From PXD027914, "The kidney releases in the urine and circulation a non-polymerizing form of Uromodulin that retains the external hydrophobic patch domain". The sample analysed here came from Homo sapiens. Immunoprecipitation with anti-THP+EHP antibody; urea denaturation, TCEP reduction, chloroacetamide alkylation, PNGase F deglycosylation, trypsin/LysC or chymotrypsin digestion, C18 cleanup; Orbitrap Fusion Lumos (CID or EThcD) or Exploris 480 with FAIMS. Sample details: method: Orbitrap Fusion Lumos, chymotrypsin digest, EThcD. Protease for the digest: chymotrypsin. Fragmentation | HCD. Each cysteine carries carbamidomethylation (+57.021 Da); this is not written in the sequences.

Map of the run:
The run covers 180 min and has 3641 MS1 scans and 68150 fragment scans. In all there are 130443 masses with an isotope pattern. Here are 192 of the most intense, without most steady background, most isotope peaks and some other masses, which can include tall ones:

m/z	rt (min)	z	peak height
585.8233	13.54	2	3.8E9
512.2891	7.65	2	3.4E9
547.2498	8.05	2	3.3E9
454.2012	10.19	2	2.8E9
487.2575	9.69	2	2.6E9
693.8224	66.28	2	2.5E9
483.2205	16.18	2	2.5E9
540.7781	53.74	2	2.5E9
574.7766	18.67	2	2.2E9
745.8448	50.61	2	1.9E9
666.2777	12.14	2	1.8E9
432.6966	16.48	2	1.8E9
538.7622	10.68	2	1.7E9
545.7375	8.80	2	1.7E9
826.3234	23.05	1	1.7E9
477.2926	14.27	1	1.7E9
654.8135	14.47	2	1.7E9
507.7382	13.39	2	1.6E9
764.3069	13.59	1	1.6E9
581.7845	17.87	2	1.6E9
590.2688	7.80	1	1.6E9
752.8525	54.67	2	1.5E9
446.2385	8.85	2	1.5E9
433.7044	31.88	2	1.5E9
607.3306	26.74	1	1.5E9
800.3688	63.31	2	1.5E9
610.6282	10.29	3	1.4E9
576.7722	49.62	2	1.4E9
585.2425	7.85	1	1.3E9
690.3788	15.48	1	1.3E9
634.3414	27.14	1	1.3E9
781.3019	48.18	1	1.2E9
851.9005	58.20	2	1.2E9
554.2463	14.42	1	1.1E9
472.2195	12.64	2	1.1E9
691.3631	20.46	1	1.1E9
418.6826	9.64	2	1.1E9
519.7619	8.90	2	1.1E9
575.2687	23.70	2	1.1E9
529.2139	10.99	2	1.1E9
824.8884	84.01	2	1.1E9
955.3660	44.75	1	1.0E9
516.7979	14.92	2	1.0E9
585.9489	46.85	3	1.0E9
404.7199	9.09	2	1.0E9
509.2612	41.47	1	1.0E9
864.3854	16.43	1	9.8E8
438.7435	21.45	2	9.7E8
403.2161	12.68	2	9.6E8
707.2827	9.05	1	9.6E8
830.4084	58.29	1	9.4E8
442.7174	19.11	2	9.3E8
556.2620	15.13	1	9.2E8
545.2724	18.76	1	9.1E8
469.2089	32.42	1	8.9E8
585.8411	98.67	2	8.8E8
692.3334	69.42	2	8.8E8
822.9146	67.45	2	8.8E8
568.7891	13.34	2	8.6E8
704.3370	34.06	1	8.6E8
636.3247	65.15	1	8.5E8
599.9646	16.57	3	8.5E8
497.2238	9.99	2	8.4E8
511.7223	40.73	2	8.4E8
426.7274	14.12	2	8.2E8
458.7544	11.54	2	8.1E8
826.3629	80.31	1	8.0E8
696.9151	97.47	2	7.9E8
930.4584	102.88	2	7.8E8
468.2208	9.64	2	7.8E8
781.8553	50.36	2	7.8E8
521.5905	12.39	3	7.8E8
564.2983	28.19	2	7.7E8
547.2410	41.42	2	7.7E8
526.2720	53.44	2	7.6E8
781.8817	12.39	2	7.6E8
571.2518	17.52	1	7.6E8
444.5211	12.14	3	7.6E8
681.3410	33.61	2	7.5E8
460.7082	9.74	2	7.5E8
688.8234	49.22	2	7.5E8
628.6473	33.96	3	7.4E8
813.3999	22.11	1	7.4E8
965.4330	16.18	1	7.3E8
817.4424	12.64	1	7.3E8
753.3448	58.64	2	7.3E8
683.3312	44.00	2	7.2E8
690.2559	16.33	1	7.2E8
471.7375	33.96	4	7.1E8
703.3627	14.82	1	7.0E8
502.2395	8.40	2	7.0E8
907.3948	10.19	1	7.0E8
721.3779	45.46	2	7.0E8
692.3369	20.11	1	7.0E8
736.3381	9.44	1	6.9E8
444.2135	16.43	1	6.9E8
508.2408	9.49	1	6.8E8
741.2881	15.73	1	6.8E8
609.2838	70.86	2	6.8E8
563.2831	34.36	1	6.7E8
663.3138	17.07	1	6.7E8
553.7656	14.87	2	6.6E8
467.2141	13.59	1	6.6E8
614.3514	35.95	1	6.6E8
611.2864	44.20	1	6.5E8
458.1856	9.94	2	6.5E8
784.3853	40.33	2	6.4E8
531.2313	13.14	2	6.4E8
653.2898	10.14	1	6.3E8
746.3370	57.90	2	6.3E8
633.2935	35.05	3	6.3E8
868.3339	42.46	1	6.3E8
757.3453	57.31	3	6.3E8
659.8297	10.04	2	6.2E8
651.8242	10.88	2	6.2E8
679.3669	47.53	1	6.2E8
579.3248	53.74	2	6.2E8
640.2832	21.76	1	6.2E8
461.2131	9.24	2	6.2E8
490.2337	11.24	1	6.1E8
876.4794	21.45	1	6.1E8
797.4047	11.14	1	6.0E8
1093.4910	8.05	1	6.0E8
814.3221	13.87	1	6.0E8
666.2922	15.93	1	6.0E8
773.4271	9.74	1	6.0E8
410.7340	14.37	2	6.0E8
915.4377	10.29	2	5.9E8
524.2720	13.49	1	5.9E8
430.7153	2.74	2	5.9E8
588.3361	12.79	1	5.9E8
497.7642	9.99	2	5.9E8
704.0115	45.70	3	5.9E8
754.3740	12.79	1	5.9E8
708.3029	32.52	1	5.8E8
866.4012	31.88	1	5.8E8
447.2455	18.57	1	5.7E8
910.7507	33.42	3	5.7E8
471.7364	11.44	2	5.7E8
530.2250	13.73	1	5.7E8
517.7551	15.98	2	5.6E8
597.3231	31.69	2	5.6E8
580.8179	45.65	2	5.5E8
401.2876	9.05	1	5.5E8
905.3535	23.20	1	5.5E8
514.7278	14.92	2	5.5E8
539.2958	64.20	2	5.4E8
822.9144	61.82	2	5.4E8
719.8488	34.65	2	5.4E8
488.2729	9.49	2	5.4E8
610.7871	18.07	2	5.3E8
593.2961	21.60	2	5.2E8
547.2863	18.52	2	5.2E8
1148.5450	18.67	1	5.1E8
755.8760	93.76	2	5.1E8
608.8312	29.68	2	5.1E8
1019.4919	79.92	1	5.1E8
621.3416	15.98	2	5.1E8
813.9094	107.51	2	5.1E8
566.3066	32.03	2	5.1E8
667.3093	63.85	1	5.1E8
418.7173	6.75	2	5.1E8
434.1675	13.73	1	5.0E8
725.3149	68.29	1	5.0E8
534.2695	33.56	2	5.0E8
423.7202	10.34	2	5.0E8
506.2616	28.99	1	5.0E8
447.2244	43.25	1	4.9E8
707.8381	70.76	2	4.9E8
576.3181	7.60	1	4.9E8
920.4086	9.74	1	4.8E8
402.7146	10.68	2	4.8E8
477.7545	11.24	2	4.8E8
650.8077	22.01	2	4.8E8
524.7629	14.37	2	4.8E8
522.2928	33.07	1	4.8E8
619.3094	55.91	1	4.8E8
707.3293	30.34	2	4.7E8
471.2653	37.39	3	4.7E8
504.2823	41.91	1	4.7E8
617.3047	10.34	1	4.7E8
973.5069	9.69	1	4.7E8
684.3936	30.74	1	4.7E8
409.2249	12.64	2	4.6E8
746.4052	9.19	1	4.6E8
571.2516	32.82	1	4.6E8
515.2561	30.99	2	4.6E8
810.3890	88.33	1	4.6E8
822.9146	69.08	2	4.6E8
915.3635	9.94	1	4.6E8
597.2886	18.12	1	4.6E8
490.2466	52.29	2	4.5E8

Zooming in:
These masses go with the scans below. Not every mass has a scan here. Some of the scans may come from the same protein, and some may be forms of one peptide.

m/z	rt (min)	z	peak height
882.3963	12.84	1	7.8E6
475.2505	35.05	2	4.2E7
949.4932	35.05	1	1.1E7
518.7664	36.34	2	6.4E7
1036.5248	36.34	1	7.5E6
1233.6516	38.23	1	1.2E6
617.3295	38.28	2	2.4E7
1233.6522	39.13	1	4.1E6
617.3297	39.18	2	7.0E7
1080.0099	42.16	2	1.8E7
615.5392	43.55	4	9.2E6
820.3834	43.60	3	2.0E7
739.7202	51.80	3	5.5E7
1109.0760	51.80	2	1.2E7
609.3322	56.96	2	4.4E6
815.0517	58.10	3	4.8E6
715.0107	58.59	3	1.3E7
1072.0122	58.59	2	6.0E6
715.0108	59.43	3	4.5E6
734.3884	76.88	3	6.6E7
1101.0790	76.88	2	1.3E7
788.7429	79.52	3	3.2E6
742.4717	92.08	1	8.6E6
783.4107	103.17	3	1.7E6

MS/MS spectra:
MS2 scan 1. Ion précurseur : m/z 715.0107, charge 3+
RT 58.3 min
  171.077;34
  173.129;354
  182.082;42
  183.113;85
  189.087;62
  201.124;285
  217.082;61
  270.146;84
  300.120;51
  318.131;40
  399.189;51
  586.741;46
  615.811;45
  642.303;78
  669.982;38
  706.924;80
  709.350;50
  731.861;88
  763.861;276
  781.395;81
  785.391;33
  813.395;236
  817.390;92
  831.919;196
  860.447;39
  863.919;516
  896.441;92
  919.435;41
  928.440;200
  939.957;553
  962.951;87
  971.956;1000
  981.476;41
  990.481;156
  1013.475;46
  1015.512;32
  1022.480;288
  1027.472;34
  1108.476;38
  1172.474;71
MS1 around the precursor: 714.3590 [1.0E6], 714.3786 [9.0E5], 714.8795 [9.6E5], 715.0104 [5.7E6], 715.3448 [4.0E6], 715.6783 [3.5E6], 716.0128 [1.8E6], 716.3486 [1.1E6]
Peptide candidates: {"VTSETVVRVPM[Oxidation]MSREDQY": "45%", "VTSETVVRVPMM[Oxidation]SREDQY": "45%"}
Localization is not certain.
From: Plasma serine protease inhibitor (SERPINA5, P05154)
Interpreted peaks for the first candidate:
  171.077;34 internal-TS-H2O
  173.129;354 a2+
  182.082;42 y1+
  183.113;85 b2-H2O+
  189.087;62 internal-TS
  201.124;285 b2+
  217.082;61 internal-SE
  270.146;84 b3-H2O+
  300.120;51 internal-TSE-H2O
  318.131;40 internal-TSE
  399.189;51 b4-H2O+
  586.741;46 y9++
  615.811;45 unknown
  642.303;78 unknown
  669.982;38 unknown
  706.924;80 unknown
  709.350;50 unknown
  731.861;88 y12-CH4SO++
  763.861;276 y12++
  781.395;81 y13-CH4SO++
  785.391;33 unknown
  813.395;236 y13++
  817.390;92 unknown
  831.919;196 y14-CH4SO++
  860.447;39 unknown
  863.919;516 y14++
  896.441;92 y15-CH4SO++
  919.435;41 y15-H2O++
  928.440;200 y15++
  939.957;553 y16-CH4SO++
  962.951;87 y16-H2O++
  971.956;1000 y16++
  981.476;41 b17++
  990.481;156 y17-CH4SO++
  1013.475;46 y17-H2O++
  1015.512;32 unknown
  1022.480;288 y17++
  1027.472;34 unknown
  1108.476;38 y9-CH4SO+
  1172.474;71 y9+

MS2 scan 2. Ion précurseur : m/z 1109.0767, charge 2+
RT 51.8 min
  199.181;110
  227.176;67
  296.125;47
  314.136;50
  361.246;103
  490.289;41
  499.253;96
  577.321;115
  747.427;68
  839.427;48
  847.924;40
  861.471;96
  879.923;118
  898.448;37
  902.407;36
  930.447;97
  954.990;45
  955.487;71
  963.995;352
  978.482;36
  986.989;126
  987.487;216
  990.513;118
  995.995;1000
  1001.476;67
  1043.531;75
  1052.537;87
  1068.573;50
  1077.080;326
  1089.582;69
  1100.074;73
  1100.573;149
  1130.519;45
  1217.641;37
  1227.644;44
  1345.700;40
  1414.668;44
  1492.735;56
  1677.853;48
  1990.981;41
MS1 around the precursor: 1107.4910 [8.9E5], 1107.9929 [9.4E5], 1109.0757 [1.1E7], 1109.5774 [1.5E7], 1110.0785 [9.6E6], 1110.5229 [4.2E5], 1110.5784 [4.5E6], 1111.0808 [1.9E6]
Peptide candidates: {"ILPSEGKM[Oxidation]QQVENGLSEKTL": "99%"}
From: Plasma serine protease inhibitor (SERPINA5, P05154)
Interpreted peaks:
  199.181;110 a2+
  227.176;67 b2+
  296.125;47 internal-PSE-H2O
  314.136;50 internal-PSE
  361.246;103 y3+
  490.289;41 y4+
  499.253;96 internal-PSEGK
  577.321;115 y5+
  747.427;68 y7+
  839.427;48 y15++
  847.924;40 unknown
  861.471;96 y8+
  879.923;118 unknown
  898.448;37 unknown
  902.407;36 unknown
  930.447;97 unknown
  954.990;45 unknown
  955.487;71 unknown
  963.995;352 y18-CH4SO++
  978.482;36 unknown
  986.989;126 y18-H2O++
  987.487;216 y18-NH3++
  990.513;118 y9+
  995.995;1000 y18++
  1001.476;67 unknown
  1043.531;75 b19++
  1052.537;87 y19++
  1068.573;50 unknown
  1077.080;326 prec-CH4SO++
  1089.582;69 y10+
  1100.074;73 prec-H2O++
  1100.573;149 prec-NH3++
  1130.519;45 unknown
  1217.641;37 y11+
  1227.644;44 b11+
  1345.700;40 y12+
  1414.668;44 unknown
  1492.735;56 y13+
  1677.853;48 y15+
  1990.981;41 y18+

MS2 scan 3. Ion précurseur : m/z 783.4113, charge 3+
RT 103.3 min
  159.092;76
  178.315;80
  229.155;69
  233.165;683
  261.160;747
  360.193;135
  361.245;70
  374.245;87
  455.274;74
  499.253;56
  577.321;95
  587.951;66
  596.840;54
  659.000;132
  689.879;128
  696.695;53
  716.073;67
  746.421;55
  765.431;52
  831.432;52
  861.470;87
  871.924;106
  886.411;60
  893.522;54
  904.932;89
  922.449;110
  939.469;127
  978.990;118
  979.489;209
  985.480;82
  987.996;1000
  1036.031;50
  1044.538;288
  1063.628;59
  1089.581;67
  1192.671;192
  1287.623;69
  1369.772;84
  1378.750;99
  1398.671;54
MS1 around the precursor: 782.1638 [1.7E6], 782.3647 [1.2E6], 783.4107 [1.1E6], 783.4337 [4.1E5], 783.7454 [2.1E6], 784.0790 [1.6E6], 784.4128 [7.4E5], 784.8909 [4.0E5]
Relative to scan 2, the neutral mass is about 131.07 Da heavier. The peaks in common include scan 2's y3+, y5+, y8+ and y10+.
Peptide candidates: {"FILPSEGKMQQVENGLSEKTL": "90%"}
From: Plasma serine protease inhibitor (SERPINA5, P05154)
Interpreted peaks:
  159.092;76 unknown
  178.315;80 unknown
  229.155;69 unknown
  233.165;683 a2+
  261.160;747 b2+
  360.193;135 unknown
  361.245;70 y3+
  374.245;87 b3+
  455.274;74 unknown
  499.253;56 internal-PSEGK
  577.321;95 y5+
  587.951;66 unknown
  596.840;54 unknown
  659.000;132 y18+++
  689.879;128 unknown
  696.695;53 y19+++
  716.073;67 unknown
  746.421;55 unknown
  765.431;52 unknown
  831.432;52 y15++
  861.470;87 y8+
  871.924;106 unknown
  886.411;60 unknown
  893.522;54 unknown
  904.932;89 unknown
  922.449;110 unknown
  939.469;127 y17++
  978.990;118 y18-H2O++
  979.489;209 y18-NH3++
  985.480;82 unknown
  987.996;1000 y18++
  1036.031;50 y19-NH3++
  1044.538;288 y19++
  1063.628;59 unknown
  1089.581;67 y10+
  1192.671;192 unknown
  1287.623;69 unknown
  1369.772;84 unknown
  1378.750;99 unknown
  1398.671;54 unknown

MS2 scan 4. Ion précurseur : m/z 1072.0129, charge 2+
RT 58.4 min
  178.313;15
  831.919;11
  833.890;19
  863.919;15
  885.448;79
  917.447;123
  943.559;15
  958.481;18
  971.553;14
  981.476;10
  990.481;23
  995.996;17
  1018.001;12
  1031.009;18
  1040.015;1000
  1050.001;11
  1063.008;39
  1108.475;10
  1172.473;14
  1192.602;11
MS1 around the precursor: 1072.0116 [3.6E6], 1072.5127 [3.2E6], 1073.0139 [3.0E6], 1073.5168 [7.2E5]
Peptide candidates: {"VTSETVVRVPMM[Oxidation]SREDQY": "30%", "VTSETVVRVPM[Oxidation]MSREDQY": "30%"}
Localization is not certain.
From: Plasma serine protease inhibitor (SERPINA5, P05154), if the peptide is right
Interpreted peaks for the first candidate:
  178.313;15 unknown
  831.919;11 y14-CH4SO++
  833.890;19 unknown
  863.919;15 y14++
  885.448;79 unknown
  917.447;123 b16++
  943.559;15 a9+
  958.481;18 unknown
  971.553;14 b9+
  981.476;10 b17++
  990.481;23 unknown
  995.996;17 unknown
  1018.001;12 unknown
  1031.009;18 unknown
  1040.015;1000 prec-CH4SO++
  1050.001;11 unknown
  1063.008;39 prec-H2O++
  1108.475;10 y9-CH4SO+
  1172.473;14 y9+
  1192.602;11 unknown

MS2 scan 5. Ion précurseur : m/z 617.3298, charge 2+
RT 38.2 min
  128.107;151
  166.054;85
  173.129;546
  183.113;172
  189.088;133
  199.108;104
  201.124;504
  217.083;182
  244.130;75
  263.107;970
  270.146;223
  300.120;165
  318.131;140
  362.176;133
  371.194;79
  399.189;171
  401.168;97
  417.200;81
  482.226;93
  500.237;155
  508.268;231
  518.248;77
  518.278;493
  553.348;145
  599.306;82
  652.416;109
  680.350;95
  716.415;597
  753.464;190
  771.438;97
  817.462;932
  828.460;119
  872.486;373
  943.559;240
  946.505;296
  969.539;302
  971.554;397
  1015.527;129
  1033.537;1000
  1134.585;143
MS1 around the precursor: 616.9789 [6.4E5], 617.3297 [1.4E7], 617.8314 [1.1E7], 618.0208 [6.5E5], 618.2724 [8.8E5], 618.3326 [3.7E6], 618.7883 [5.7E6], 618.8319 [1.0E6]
Peptide candidates: {"VTSETVVRVPM[Oxidation]": "99%"}
From: Plasma serine protease inhibitor (SERPINA5, P05154)
Interpreted peaks:
  128.107;151 unknown
  166.054;85 y1+
  173.129;546 a2+
  183.113;172 b2-H2O+
  189.088;133 internal-TS
  199.108;104 y2-CH4SO+
  201.124;504 b2+
  217.083;182 internal-SE
  244.130;75 unknown
  263.107;970 y2+
  270.146;223 b3-H2O+
  300.120;165 internal-TSE-H2O
  318.131;140 internal-TSE
  362.176;133 y3+
  371.194;79 unknown
  399.189;171 b4-H2O+
  401.168;97 unknown
  417.200;81 b4+
  482.226;93 unknown
  500.237;155 b5-H2O+
  508.268;231 y9-H2O++
  518.248;77 b5+
  518.278;493 y4+
  553.348;145 y5-CH4SO+
  599.306;82 b6-H2O+
  652.416;109 y6-CH4SO+
  680.350;95 unknown
  716.415;597 y6+
  753.464;190 y7-CH4SO+
  771.438;97 unknown
  817.462;932 y7+
  828.460;119 unknown
  872.486;373 b8+
  943.559;240 a9+
  946.505;296 y8+
  969.539;302 y9-CH4SO+
  971.554;397 b9+
  1015.527;129 y9-H2O+
  1033.537;1000 y9+
  1134.585;143 y10+

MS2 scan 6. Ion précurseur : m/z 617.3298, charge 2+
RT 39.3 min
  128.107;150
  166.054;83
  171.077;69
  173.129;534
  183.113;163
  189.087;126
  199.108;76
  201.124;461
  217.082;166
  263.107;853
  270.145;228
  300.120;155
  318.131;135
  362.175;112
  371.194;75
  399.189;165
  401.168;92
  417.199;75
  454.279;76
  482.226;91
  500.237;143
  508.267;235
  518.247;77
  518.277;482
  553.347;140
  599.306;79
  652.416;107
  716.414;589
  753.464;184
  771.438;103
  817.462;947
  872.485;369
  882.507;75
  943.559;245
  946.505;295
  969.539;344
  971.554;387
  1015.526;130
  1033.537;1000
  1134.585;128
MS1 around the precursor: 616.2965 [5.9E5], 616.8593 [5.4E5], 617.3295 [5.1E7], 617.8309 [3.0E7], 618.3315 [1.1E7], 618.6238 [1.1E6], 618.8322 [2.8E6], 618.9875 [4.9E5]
Same precursor as scan 5. The peaks in common include that scan's y2+, y3+, y4+, y6+, y7+, y8+, y9+ and y10+.
Peptide candidates: {"VTSETVVRVPM[Oxidation]": "99%"}
From: Plasma serine protease inhibitor (SERPINA5, P05154)
Interpreted peaks:
  128.107;150 unknown
  166.054;83 y1+
  171.077;69 internal-TS-H2O
  173.129;534 a2+
  183.113;163 b2-H2O+
  189.087;126 internal-TS
  199.108;76 y2-CH4SO+
  201.124;461 b2+
  217.082;166 internal-SE
  263.107;853 y2+
  270.145;228 b3-H2O+
  300.120;155 internal-TSE-H2O
  318.131;135 internal-TSE
  362.175;112 y3+
  371.194;75 unknown
  399.189;165 b4-H2O+
  401.168;92 unknown
  417.199;75 b4+
  454.279;76 y4-CH4SO+
  482.226;91 unknown
  500.237;143 b5-H2O+
  508.267;235 y9-H2O++
  518.247;77 b5+
  518.277;482 y4+
  553.347;140 y5-CH4SO+
  599.306;79 b6-H2O+
  652.416;107 y6-CH4SO+
  716.414;589 y6+
  753.464;184 y7-CH4SO+
  771.438;103 unknown
  817.462;947 y7+
  872.485;369 b8+
  882.507;75 y8-CH4SO+
  943.559;245 a9+
  946.505;295 y8+
  969.539;344 y9-CH4SO+
  971.554;387 b9+
  1015.526;130 y9-H2O+
  1033.537;1000 y9+
  1134.585;128 y10+

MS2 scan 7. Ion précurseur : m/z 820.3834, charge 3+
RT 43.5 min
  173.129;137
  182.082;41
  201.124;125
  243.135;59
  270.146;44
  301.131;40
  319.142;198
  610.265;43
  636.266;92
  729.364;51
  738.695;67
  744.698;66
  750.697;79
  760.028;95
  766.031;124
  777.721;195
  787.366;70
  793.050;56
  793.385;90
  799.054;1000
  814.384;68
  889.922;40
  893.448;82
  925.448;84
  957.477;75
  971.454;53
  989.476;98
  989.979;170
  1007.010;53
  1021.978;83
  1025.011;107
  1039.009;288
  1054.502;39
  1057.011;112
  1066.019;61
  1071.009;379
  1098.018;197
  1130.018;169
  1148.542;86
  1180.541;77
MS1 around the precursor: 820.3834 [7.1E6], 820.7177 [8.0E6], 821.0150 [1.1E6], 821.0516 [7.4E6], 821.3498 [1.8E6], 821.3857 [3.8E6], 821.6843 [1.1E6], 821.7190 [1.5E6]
Peptide candidates: {"VTSETVVRVPM[Oxidation]M[Oxidation]SREDQYHY": "90%"}
From: Plasma serine protease inhibitor (SERPINA5, P05154)
Interpreted peaks:
  173.129;137 a2+
  182.082;41 y1+
  201.124;125 b2+
  243.135;59 unknown
  270.146;44 b3-H2O+
  301.131;40 y2-H2O+
  319.142;198 y2+
  610.265;43 y4+
  636.266;92 unknown
  729.364;51 unknown
  738.695;67 unknown
  744.698;66 unknown
  750.697;79 unknown
  760.028;95 unknown
  766.031;124 unknown
  777.721;195 unknown
  787.366;70 y19+++
  793.050;56 unknown
  793.385;90 unknown
  799.054;1000 prec-CH4SO+++
  814.384;68 prec-H2O+++
  889.922;40 unknown
  893.448;82 unknown
  925.448;84 b16++
  957.477;75 unknown
  971.454;53 y15++
  989.476;98 b17++
  989.979;170 y16-CH4SO++
  1007.010;53 unknown
  1021.978;83 y16++
  1025.011;107 unknown
  1039.009;288 unknown
  1054.502;39 unknown
  1057.011;112 unknown
  1066.019;61 unknown
  1071.009;379 b18++
  1098.018;197 y18-CH4SO++
  1130.018;169 y18++
  1148.542;86 y19-CH4SO++
  1180.541;77 y19++

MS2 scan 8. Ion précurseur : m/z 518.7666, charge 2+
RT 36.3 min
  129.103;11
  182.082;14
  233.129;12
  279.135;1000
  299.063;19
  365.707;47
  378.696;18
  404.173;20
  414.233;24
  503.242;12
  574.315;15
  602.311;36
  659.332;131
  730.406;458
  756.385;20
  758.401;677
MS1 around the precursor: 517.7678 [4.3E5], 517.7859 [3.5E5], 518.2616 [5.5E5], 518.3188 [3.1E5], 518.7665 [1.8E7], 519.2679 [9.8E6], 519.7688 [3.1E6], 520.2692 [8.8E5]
Peptide candidates: {"SCRVVGVPY": "98%"}
From: Plasma serine protease inhibitor (SERPINA5, P05154)
Interpreted peaks:
  129.103;11 unknown
  182.082;14 y1+
  233.129;12 unknown
  279.135;1000 y2+
  299.063;19 unknown
  365.707;47 unknown
  378.696;18 unknown
  404.173;20 b3+
  414.233;24 unknown
  503.242;12 b4+
  574.315;15 a5+
  602.311;36 b5+
  659.332;131 b6+
  730.406;458 a7+
  756.385;20 unknown
  758.401;677 b7+

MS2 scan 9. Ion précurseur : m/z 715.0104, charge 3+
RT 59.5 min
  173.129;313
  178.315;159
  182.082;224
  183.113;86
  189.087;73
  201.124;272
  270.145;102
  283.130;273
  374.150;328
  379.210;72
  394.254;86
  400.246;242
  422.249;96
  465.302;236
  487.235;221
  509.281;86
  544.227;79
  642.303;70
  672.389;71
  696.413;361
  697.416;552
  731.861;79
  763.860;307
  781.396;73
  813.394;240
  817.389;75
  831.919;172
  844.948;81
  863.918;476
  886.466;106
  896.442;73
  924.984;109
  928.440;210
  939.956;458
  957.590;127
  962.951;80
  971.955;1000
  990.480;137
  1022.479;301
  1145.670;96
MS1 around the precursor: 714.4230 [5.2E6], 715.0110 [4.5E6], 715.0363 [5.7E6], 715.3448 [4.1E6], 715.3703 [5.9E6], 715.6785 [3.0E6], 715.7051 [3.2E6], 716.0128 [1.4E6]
Relative to scan 7, the neutral mass is about 316.12 Da lighter. The peaks in common include that scan's b2+ and y1+. Moved by the same mass, divided by the ion's charge: that scan's y15++ to 813.394 (y13++ here), y16++ to 863.918 (y14++ here), y18++ to 971.955 (y16++ here), y19++ to 1022.479 (y17++ here).
Peptide candidates: {"VTSETVVRVPM[Oxidation]MSREDQY": "55%", "VTSETVVRVPMM[Oxidation]SREDQY": "35%"}
Localization is not certain.
From: Plasma serine protease inhibitor (SERPINA5, P05154)
Interpreted peaks for the first candidate:
  173.129;313 a2+
  178.315;159 unknown
  182.082;224 y1+
  183.113;86 b2-H2O+
  189.087;73 internal-TS
  201.124;272 b2+
  270.145;102 b3-H2O+
  283.130;273 unknown
  374.150;328 unknown
  379.210;72 unknown
  394.254;86 unknown
  400.246;242 unknown
  422.249;96 unknown
  465.302;236 unknown
  487.235;221 unknown
  509.281;86 unknown
  544.227;79 unknown
  642.303;70 unknown
  672.389;71 unknown
  696.413;361 unknown
  697.416;552 unknown
  731.861;79 y12-CH4SO++
  763.860;307 y12++
  781.396;73 y13-CH4SO++
  813.394;240 y13++
  817.389;75 unknown
  831.919;172 y14-CH4SO++
  844.948;81 unknown
  863.918;476 y14++
  886.466;106 unknown
  896.442;73 y15-CH4SO++
  924.984;109 unknown
  928.440;210 y15++
  939.956;458 y16-CH4SO++
  957.590;127 unknown
  962.951;80 y16-H2O++
  971.955;1000 y16++
  990.480;137 y17-CH4SO++
  1022.479;301 y17++
  1145.670;96 unknown

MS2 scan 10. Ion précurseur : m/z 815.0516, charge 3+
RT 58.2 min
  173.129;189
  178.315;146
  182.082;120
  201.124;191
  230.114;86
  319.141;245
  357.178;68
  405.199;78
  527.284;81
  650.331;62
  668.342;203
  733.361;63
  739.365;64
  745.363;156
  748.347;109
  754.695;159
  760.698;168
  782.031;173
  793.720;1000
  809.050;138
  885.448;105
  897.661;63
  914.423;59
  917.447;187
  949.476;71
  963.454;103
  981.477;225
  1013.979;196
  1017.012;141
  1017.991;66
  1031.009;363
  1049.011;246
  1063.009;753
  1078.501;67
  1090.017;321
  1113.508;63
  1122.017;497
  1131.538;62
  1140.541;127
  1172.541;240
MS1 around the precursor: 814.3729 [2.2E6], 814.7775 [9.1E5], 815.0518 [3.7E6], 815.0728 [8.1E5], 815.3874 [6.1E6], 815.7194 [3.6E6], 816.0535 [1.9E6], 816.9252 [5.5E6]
Peptide candidates: {"VTSETVVRVPM[Oxidation]MSREDQYHY": "45%", "VTSETVVRVPMM[Oxidation]SREDQYHY": "40%"}
Localization is not certain.
From: Plasma serine protease inhibitor (SERPINA5, P05154)
Interpreted peaks for the first candidate:
  173.129;189 a2+
  178.315;146 unknown
  182.082;120 y1+
  201.124;191 b2+
  230.114;86 unknown
  319.141;245 y2+
  357.178;68 unknown
  405.199;78 unknown
  527.284;81 unknown
  650.331;62 unknown
  668.342;203 unknown
  733.361;63 unknown
  739.365;64 unknown
  745.363;156 unknown
  748.347;109 y18+++
  754.695;159 unknown
  760.698;168 unknown
  782.031;173 y19+++
  793.720;1000 prec-CH4SO+++
  809.050;138 prec-H2O+++
  885.448;105 unknown
  897.661;63 unknown
  914.423;59 unknown
  917.447;187 b16++
  949.476;71 unknown
  963.454;103 y15++
  981.477;225 b17++
  1013.979;196 y16++
  1017.012;141 unknown
  1017.991;66 unknown
  1031.009;363 unknown
  1049.011;246 unknown
  1063.009;753 b18++
  1078.501;67 y17++
  1090.017;321 y18-CH4SO++
  1113.508;63 y18-NH3++
  1122.017;497 y18++
  1131.538;62 b19++
  1140.541;127 y19-CH4SO++
  1172.541;240 y19++

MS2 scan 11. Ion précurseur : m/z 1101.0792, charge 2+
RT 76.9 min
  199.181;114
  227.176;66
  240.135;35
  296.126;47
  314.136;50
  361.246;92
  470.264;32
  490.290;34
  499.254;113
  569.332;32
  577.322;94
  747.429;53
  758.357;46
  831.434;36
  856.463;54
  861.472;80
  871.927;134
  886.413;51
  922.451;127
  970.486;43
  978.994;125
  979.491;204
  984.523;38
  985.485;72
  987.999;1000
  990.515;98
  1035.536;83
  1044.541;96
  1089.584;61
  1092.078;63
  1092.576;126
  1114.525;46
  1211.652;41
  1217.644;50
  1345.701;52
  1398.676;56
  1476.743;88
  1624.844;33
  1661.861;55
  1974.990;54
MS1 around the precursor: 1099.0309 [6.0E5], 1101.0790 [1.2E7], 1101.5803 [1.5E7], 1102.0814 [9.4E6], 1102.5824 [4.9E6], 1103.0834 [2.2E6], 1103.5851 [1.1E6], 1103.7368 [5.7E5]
Against scan 2, the neutral mass is about 16.00 Da lighter. Shared peaks include that scan's y4+, y5+, y7+, y8+, y9+, y10+, y11+ and y12+. Shifted by that mass, divided by the ion's charge: that scan's b11+ to 1211.652, b19++ to 1035.536, y13+ to 1476.743, y15+ to 1661.861, y15++ to 831.434.
Peptide candidates: {"ILPSEGKMQQVENGLSEKTL": "99%"}
From: Plasma serine protease inhibitor (SERPINA5, P05154)
Interpreted peaks:
  199.181;114 a2+
  227.176;66 b2+
  240.135;35 unknown
  296.126;47 internal-PSE-H2O
  314.136;50 internal-PSE
  361.246;92 y3+
  470.264;32 unknown
  490.290;34 y4+
  499.254;113 internal-PSEGK
  569.332;32 unknown
  577.322;94 y5+
  747.429;53 y7+
  758.357;46 unknown
  831.434;36 y15++
  856.463;54 b8+
  861.472;80 y8+
  871.927;134 unknown
  886.413;51 unknown
  922.451;127 unknown
  970.486;43 unknown
  978.994;125 y18-H2O++
  979.491;204 y18-NH3++
  984.523;38 b9+
  985.485;72 unknown
  987.999;1000 y18++
  990.515;98 y9+
  1035.536;83 b19++
  1044.541;96 y19++
  1089.584;61 y10+
  1092.078;63 prec-H2O++
  1092.576;126 prec-NH3++
  1114.525;46 unknown
  1211.652;41 b11+
  1217.644;50 y11+
  1345.701;52 y12+
  1398.676;56 unknown
  1476.743;88 y13+
  1624.844;33 b15+
  1661.861;55 y15+
  1974.990;54 y18+

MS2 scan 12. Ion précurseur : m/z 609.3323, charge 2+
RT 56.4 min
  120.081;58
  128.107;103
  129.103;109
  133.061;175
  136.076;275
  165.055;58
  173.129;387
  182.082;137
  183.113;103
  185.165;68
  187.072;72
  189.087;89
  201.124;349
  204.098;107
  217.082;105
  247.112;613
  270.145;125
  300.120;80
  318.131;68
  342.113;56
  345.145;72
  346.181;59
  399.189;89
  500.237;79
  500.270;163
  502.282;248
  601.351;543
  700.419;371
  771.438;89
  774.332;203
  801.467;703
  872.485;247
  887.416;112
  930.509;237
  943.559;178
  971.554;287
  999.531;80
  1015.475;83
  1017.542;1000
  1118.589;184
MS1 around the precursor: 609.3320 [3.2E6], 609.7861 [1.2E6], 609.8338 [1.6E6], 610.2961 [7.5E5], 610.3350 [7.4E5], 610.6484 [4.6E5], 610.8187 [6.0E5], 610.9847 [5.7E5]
Compared with scan 5, the neutral mass is about 15.99 Da lighter. Shared peaks include scan 5's b2+, b8+ and b9+. Shifted by that mass: scan 5's y2+ to 247.112, y3+ to 346.181, y4+ to 502.282, y6+ to 700.419, y7+ to 801.467.
Peptide candidates: {"VTSETVVRVPM": "99%"}
From: Plasma serine protease inhibitor (SERPINA5, P05154)
Interpreted peaks:
  120.081;58 unknown
  128.107;103 unknown
  129.103;109 unknown
  133.061;175 unknown
  136.076;275 unknown
  165.055;58 unknown
  173.129;387 a2+
  182.082;137 unknown
  183.113;103 b2-H2O+
  185.165;68 unknown
  187.072;72 unknown
  189.087;89 internal-TS
  201.124;349 b2+
  204.098;107 unknown
  217.082;105 internal-SE
  247.112;613 y2+
  270.145;125 b3-H2O+
  300.120;80 internal-TSE-H2O
  318.131;68 internal-TSE
  342.113;56 unknown
  345.145;72 unknown
  346.181;59 y3+
  399.189;89 b4-H2O+
  500.237;79 b5-H2O+
  500.270;163 y9-H2O++
  502.282;248 y4+
  601.351;543 y5+
  700.419;371 y6+
  771.438;89 unknown
  774.332;203 unknown
  801.467;703 y7+
  872.485;247 b8+
  887.416;112 unknown
  930.509;237 y8+
  943.559;178 a9+
  971.554;287 b9+
  999.531;80 y9-H2O+
  1015.475;83 unknown
  1017.542;1000 y9+
  1118.589;184 y10+

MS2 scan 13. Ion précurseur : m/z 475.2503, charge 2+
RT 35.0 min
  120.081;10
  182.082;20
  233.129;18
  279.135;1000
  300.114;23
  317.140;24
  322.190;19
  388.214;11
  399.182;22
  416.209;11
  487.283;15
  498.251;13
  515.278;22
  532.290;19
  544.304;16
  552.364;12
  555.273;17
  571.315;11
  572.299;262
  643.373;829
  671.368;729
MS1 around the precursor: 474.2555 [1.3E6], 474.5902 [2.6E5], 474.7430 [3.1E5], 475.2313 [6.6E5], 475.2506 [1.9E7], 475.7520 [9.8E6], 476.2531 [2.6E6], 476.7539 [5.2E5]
Compared with scan 8, the neutral mass is about 87.03 Da lighter. The peaks in common include that scan's y1+ and y2+. Moved by the same mass: that scan's b3+ to 317.140 (b2+ here), b4+ to 416.209 (b3+ here), b5+ to 515.278 (b4+ here), b6+ to 572.299 (b5+ here), b7+ to 671.368 (b6+ here).
Peptide candidates: {"CRVVGVPY": "99%"}
From: Plasma serine protease inhibitor (SERPINA5, P05154)
Interpreted peaks:
  120.081;10 unknown
  182.082;20 y1+
  233.129;18 unknown
  279.135;1000 y2+
  300.114;23 b2-NH3+
  317.140;24 b2+
  322.190;19 unknown
  388.214;11 a3+
  399.182;22 b3-NH3+
  416.209;11 b3+
  487.283;15 a4+
  498.251;13 b4-NH3+
  515.278;22 b4+
  532.290;19 unknown
  544.304;16 a5+
  552.364;12 unknown
  555.273;17 b5-NH3+
  571.315;11 unknown
  572.299;262 b5+
  643.373;829 a6+
  671.368;729 b6+

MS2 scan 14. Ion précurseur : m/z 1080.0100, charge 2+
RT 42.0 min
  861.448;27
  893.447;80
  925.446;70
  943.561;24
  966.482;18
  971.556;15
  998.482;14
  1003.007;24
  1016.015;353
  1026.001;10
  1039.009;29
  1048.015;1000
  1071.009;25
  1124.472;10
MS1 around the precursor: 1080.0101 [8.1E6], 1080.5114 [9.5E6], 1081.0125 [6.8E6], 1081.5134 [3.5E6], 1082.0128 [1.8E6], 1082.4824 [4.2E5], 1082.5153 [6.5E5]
Peptide candidates: {"VTSETVVRVPM[Oxidation]M[Oxidation]SREDQY": "60%"}
From: Plasma serine protease inhibitor (SERPINA5, P05154), if the peptide is right
Interpreted peaks:
  861.448;27 unknown
  893.447;80 unknown
  925.446;70 b16++
  943.561;24 a9+
  966.482;18 unknown
  971.556;15 b9+
  998.482;14 unknown
  1003.007;24 unknown
  1016.015;353 unknown
  1026.001;10 unknown
  1039.009;29 unknown
  1048.015;1000 prec-CH4SO++
  1071.009;25 prec-H2O++
  1124.472;10 y9-CH4SO+

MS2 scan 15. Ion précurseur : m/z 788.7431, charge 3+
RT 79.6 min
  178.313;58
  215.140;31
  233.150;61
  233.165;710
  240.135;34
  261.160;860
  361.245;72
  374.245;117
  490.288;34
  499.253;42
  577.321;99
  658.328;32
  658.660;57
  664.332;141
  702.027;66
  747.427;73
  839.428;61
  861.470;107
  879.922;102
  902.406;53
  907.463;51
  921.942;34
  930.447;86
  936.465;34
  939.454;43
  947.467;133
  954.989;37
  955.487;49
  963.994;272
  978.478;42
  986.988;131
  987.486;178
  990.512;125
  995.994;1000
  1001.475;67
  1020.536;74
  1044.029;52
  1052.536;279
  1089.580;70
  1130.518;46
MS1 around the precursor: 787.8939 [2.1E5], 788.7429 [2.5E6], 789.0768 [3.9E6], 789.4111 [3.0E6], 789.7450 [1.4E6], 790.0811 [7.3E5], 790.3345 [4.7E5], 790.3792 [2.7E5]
Compared with scan 3, this peptide measures about 16.00 Da heavier. The peaks in common include scan 3's b2+, b3+, y3+, y5+, y8+ and y10+. Moved by the same mass, divided by the ion's charge: that scan's y15++ to 839.428, y17++ to 947.467, y18++ to 995.994, y18+++ to 664.332, y19++ to 1052.536.
Peptide candidates: {"FILPSEGKM[Oxidation]QQVENGLSEKTL": "99%"}
From: Plasma serine protease inhibitor (SERPINA5, P05154)
Interpreted peaks:
  178.313;58 unknown
  215.140;31 y2-H2O+
  233.150;61 y2+
  233.165;710 a2+
  240.135;34 unknown
  261.160;860 b2+
  361.245;72 y3+
  374.245;117 b3+
  490.288;34 y4+
  499.253;42 internal-PSEGK
  577.321;99 y5+
  658.328;32 unknown
  658.660;57 unknown
  664.332;141 y18+++
  702.027;66 y19+++
  747.427;73 y7+
  839.428;61 y15++
  861.470;107 y8+
  879.922;102 unknown
  902.406;53 unknown
  907.463;51 unknown
  921.942;34 unknown
  930.447;86 unknown
  936.465;34 unknown
  939.454;43 unknown
  947.467;133 y17++
  954.989;37 unknown
  955.487;49 unknown
  963.994;272 y18-CH4SO++
  978.478;42 unknown
  986.988;131 y18-H2O++
  987.486;178 y18-NH3++
  990.512;125 y9+
  995.994;1000 y18++
  1001.475;67 unknown
  1020.536;74 y19-CH4SO++
  1044.029;52 y19-NH3++
  1052.536;279 y19++
  1089.580;70 y10+
  1130.518;46 unknown

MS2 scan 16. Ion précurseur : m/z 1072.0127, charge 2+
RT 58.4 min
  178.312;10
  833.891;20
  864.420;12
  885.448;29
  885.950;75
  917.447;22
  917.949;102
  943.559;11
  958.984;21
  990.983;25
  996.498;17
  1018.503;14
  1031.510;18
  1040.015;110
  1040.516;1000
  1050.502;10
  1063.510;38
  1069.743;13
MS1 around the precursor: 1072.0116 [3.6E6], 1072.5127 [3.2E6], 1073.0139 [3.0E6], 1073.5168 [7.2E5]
Peptide candidates: {"VTSETVVRVPM[Oxidation]MSREDQY": "30%", "VTSETVVRVPMM[Oxidation]SREDQY": "30%"}
Localization is not certain.
From: Plasma serine protease inhibitor (SERPINA5, P05154), if the peptide is right
Interpreted peaks for the first candidate:
  178.312;10 unknown
  833.891;20 unknown
  864.420;12 unknown
  885.448;29 unknown
  885.950;75 unknown
  917.447;22 b16++
  917.949;102 unknown
  943.559;11 unknown
  958.984;21 unknown
  990.983;25 unknown
  996.498;17 unknown
  1018.503;14 unknown
  1031.510;18 unknown
  1040.015;110 prec-CH4SO++
  1040.516;1000 unknown
  1050.502;10 unknown
  1063.510;38 prec-NH3++
  1069.743;13 unknown

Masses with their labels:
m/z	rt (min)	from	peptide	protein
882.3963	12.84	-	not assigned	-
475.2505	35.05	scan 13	CRVVGVPY	SERPINA5
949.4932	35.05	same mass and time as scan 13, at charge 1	CRVVGVPY	SERPINA5
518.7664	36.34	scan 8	SCRVVGVPY	SERPINA5
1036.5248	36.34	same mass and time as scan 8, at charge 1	SCRVVGVPY	SERPINA5
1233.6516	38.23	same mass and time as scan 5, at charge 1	VTSETVVRVPM[Oxidation]	SERPINA5
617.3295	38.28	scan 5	VTSETVVRVPM[Oxidation]	SERPINA5
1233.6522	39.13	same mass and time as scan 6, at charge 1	VTSETVVRVPM[Oxidation]	SERPINA5
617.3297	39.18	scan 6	VTSETVVRVPM[Oxidation]	SERPINA5
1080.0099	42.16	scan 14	VTSETVVRVPM[Oxidation]M[Oxidation]SREDQY (uncertain)	SERPINA5, if the peptide is right
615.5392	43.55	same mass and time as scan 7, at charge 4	VTSETVVRVPM[Oxidation]M[Oxidation]SREDQYHY	SERPINA5
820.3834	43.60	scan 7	VTSETVVRVPM[Oxidation]M[Oxidation]SREDQYHY	SERPINA5
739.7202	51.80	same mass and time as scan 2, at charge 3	ILPSEGKM[Oxidation]QQVENGLSEKTL	SERPINA5
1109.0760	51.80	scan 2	ILPSEGKM[Oxidation]QQVENGLSEKTL	SERPINA5
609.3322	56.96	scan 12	VTSETVVRVPM	SERPINA5
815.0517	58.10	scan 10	VTSETVVRVPM[Oxidation]MSREDQYHY (site uncertain)	SERPINA5
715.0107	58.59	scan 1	VTSETVVRVPM[Oxidation]MSREDQY (site uncertain)	SERPINA5
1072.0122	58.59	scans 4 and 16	VTSETVVRVPMM[Oxidation]SREDQY (only a guess)	SERPINA5, if the peptide is right
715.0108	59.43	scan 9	VTSETVVRVPM[Oxidation]MSREDQY (site uncertain)	SERPINA5
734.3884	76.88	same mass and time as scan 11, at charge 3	ILPSEGKMQQVENGLSEKTL	SERPINA5
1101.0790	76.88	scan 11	ILPSEGKMQQVENGLSEKTL	SERPINA5
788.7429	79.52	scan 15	FILPSEGKM[Oxidation]QQVENGLSEKTL	SERPINA5
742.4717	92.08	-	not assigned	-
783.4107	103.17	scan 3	FILPSEGKMQQVENGLSEKTL	SERPINA5

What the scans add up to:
- Scans 1, 2, 3, 5, 6, 7, 8, 9, 10, 11, 12, 13 and 15: 7 peptides of Plasma serine protease inhibitor (SERPINA5, P05154). These scans cover residues 225-244, 251-259 and 267-287 of its 406 residues. Scans 4, 14 and 16 may belong here too.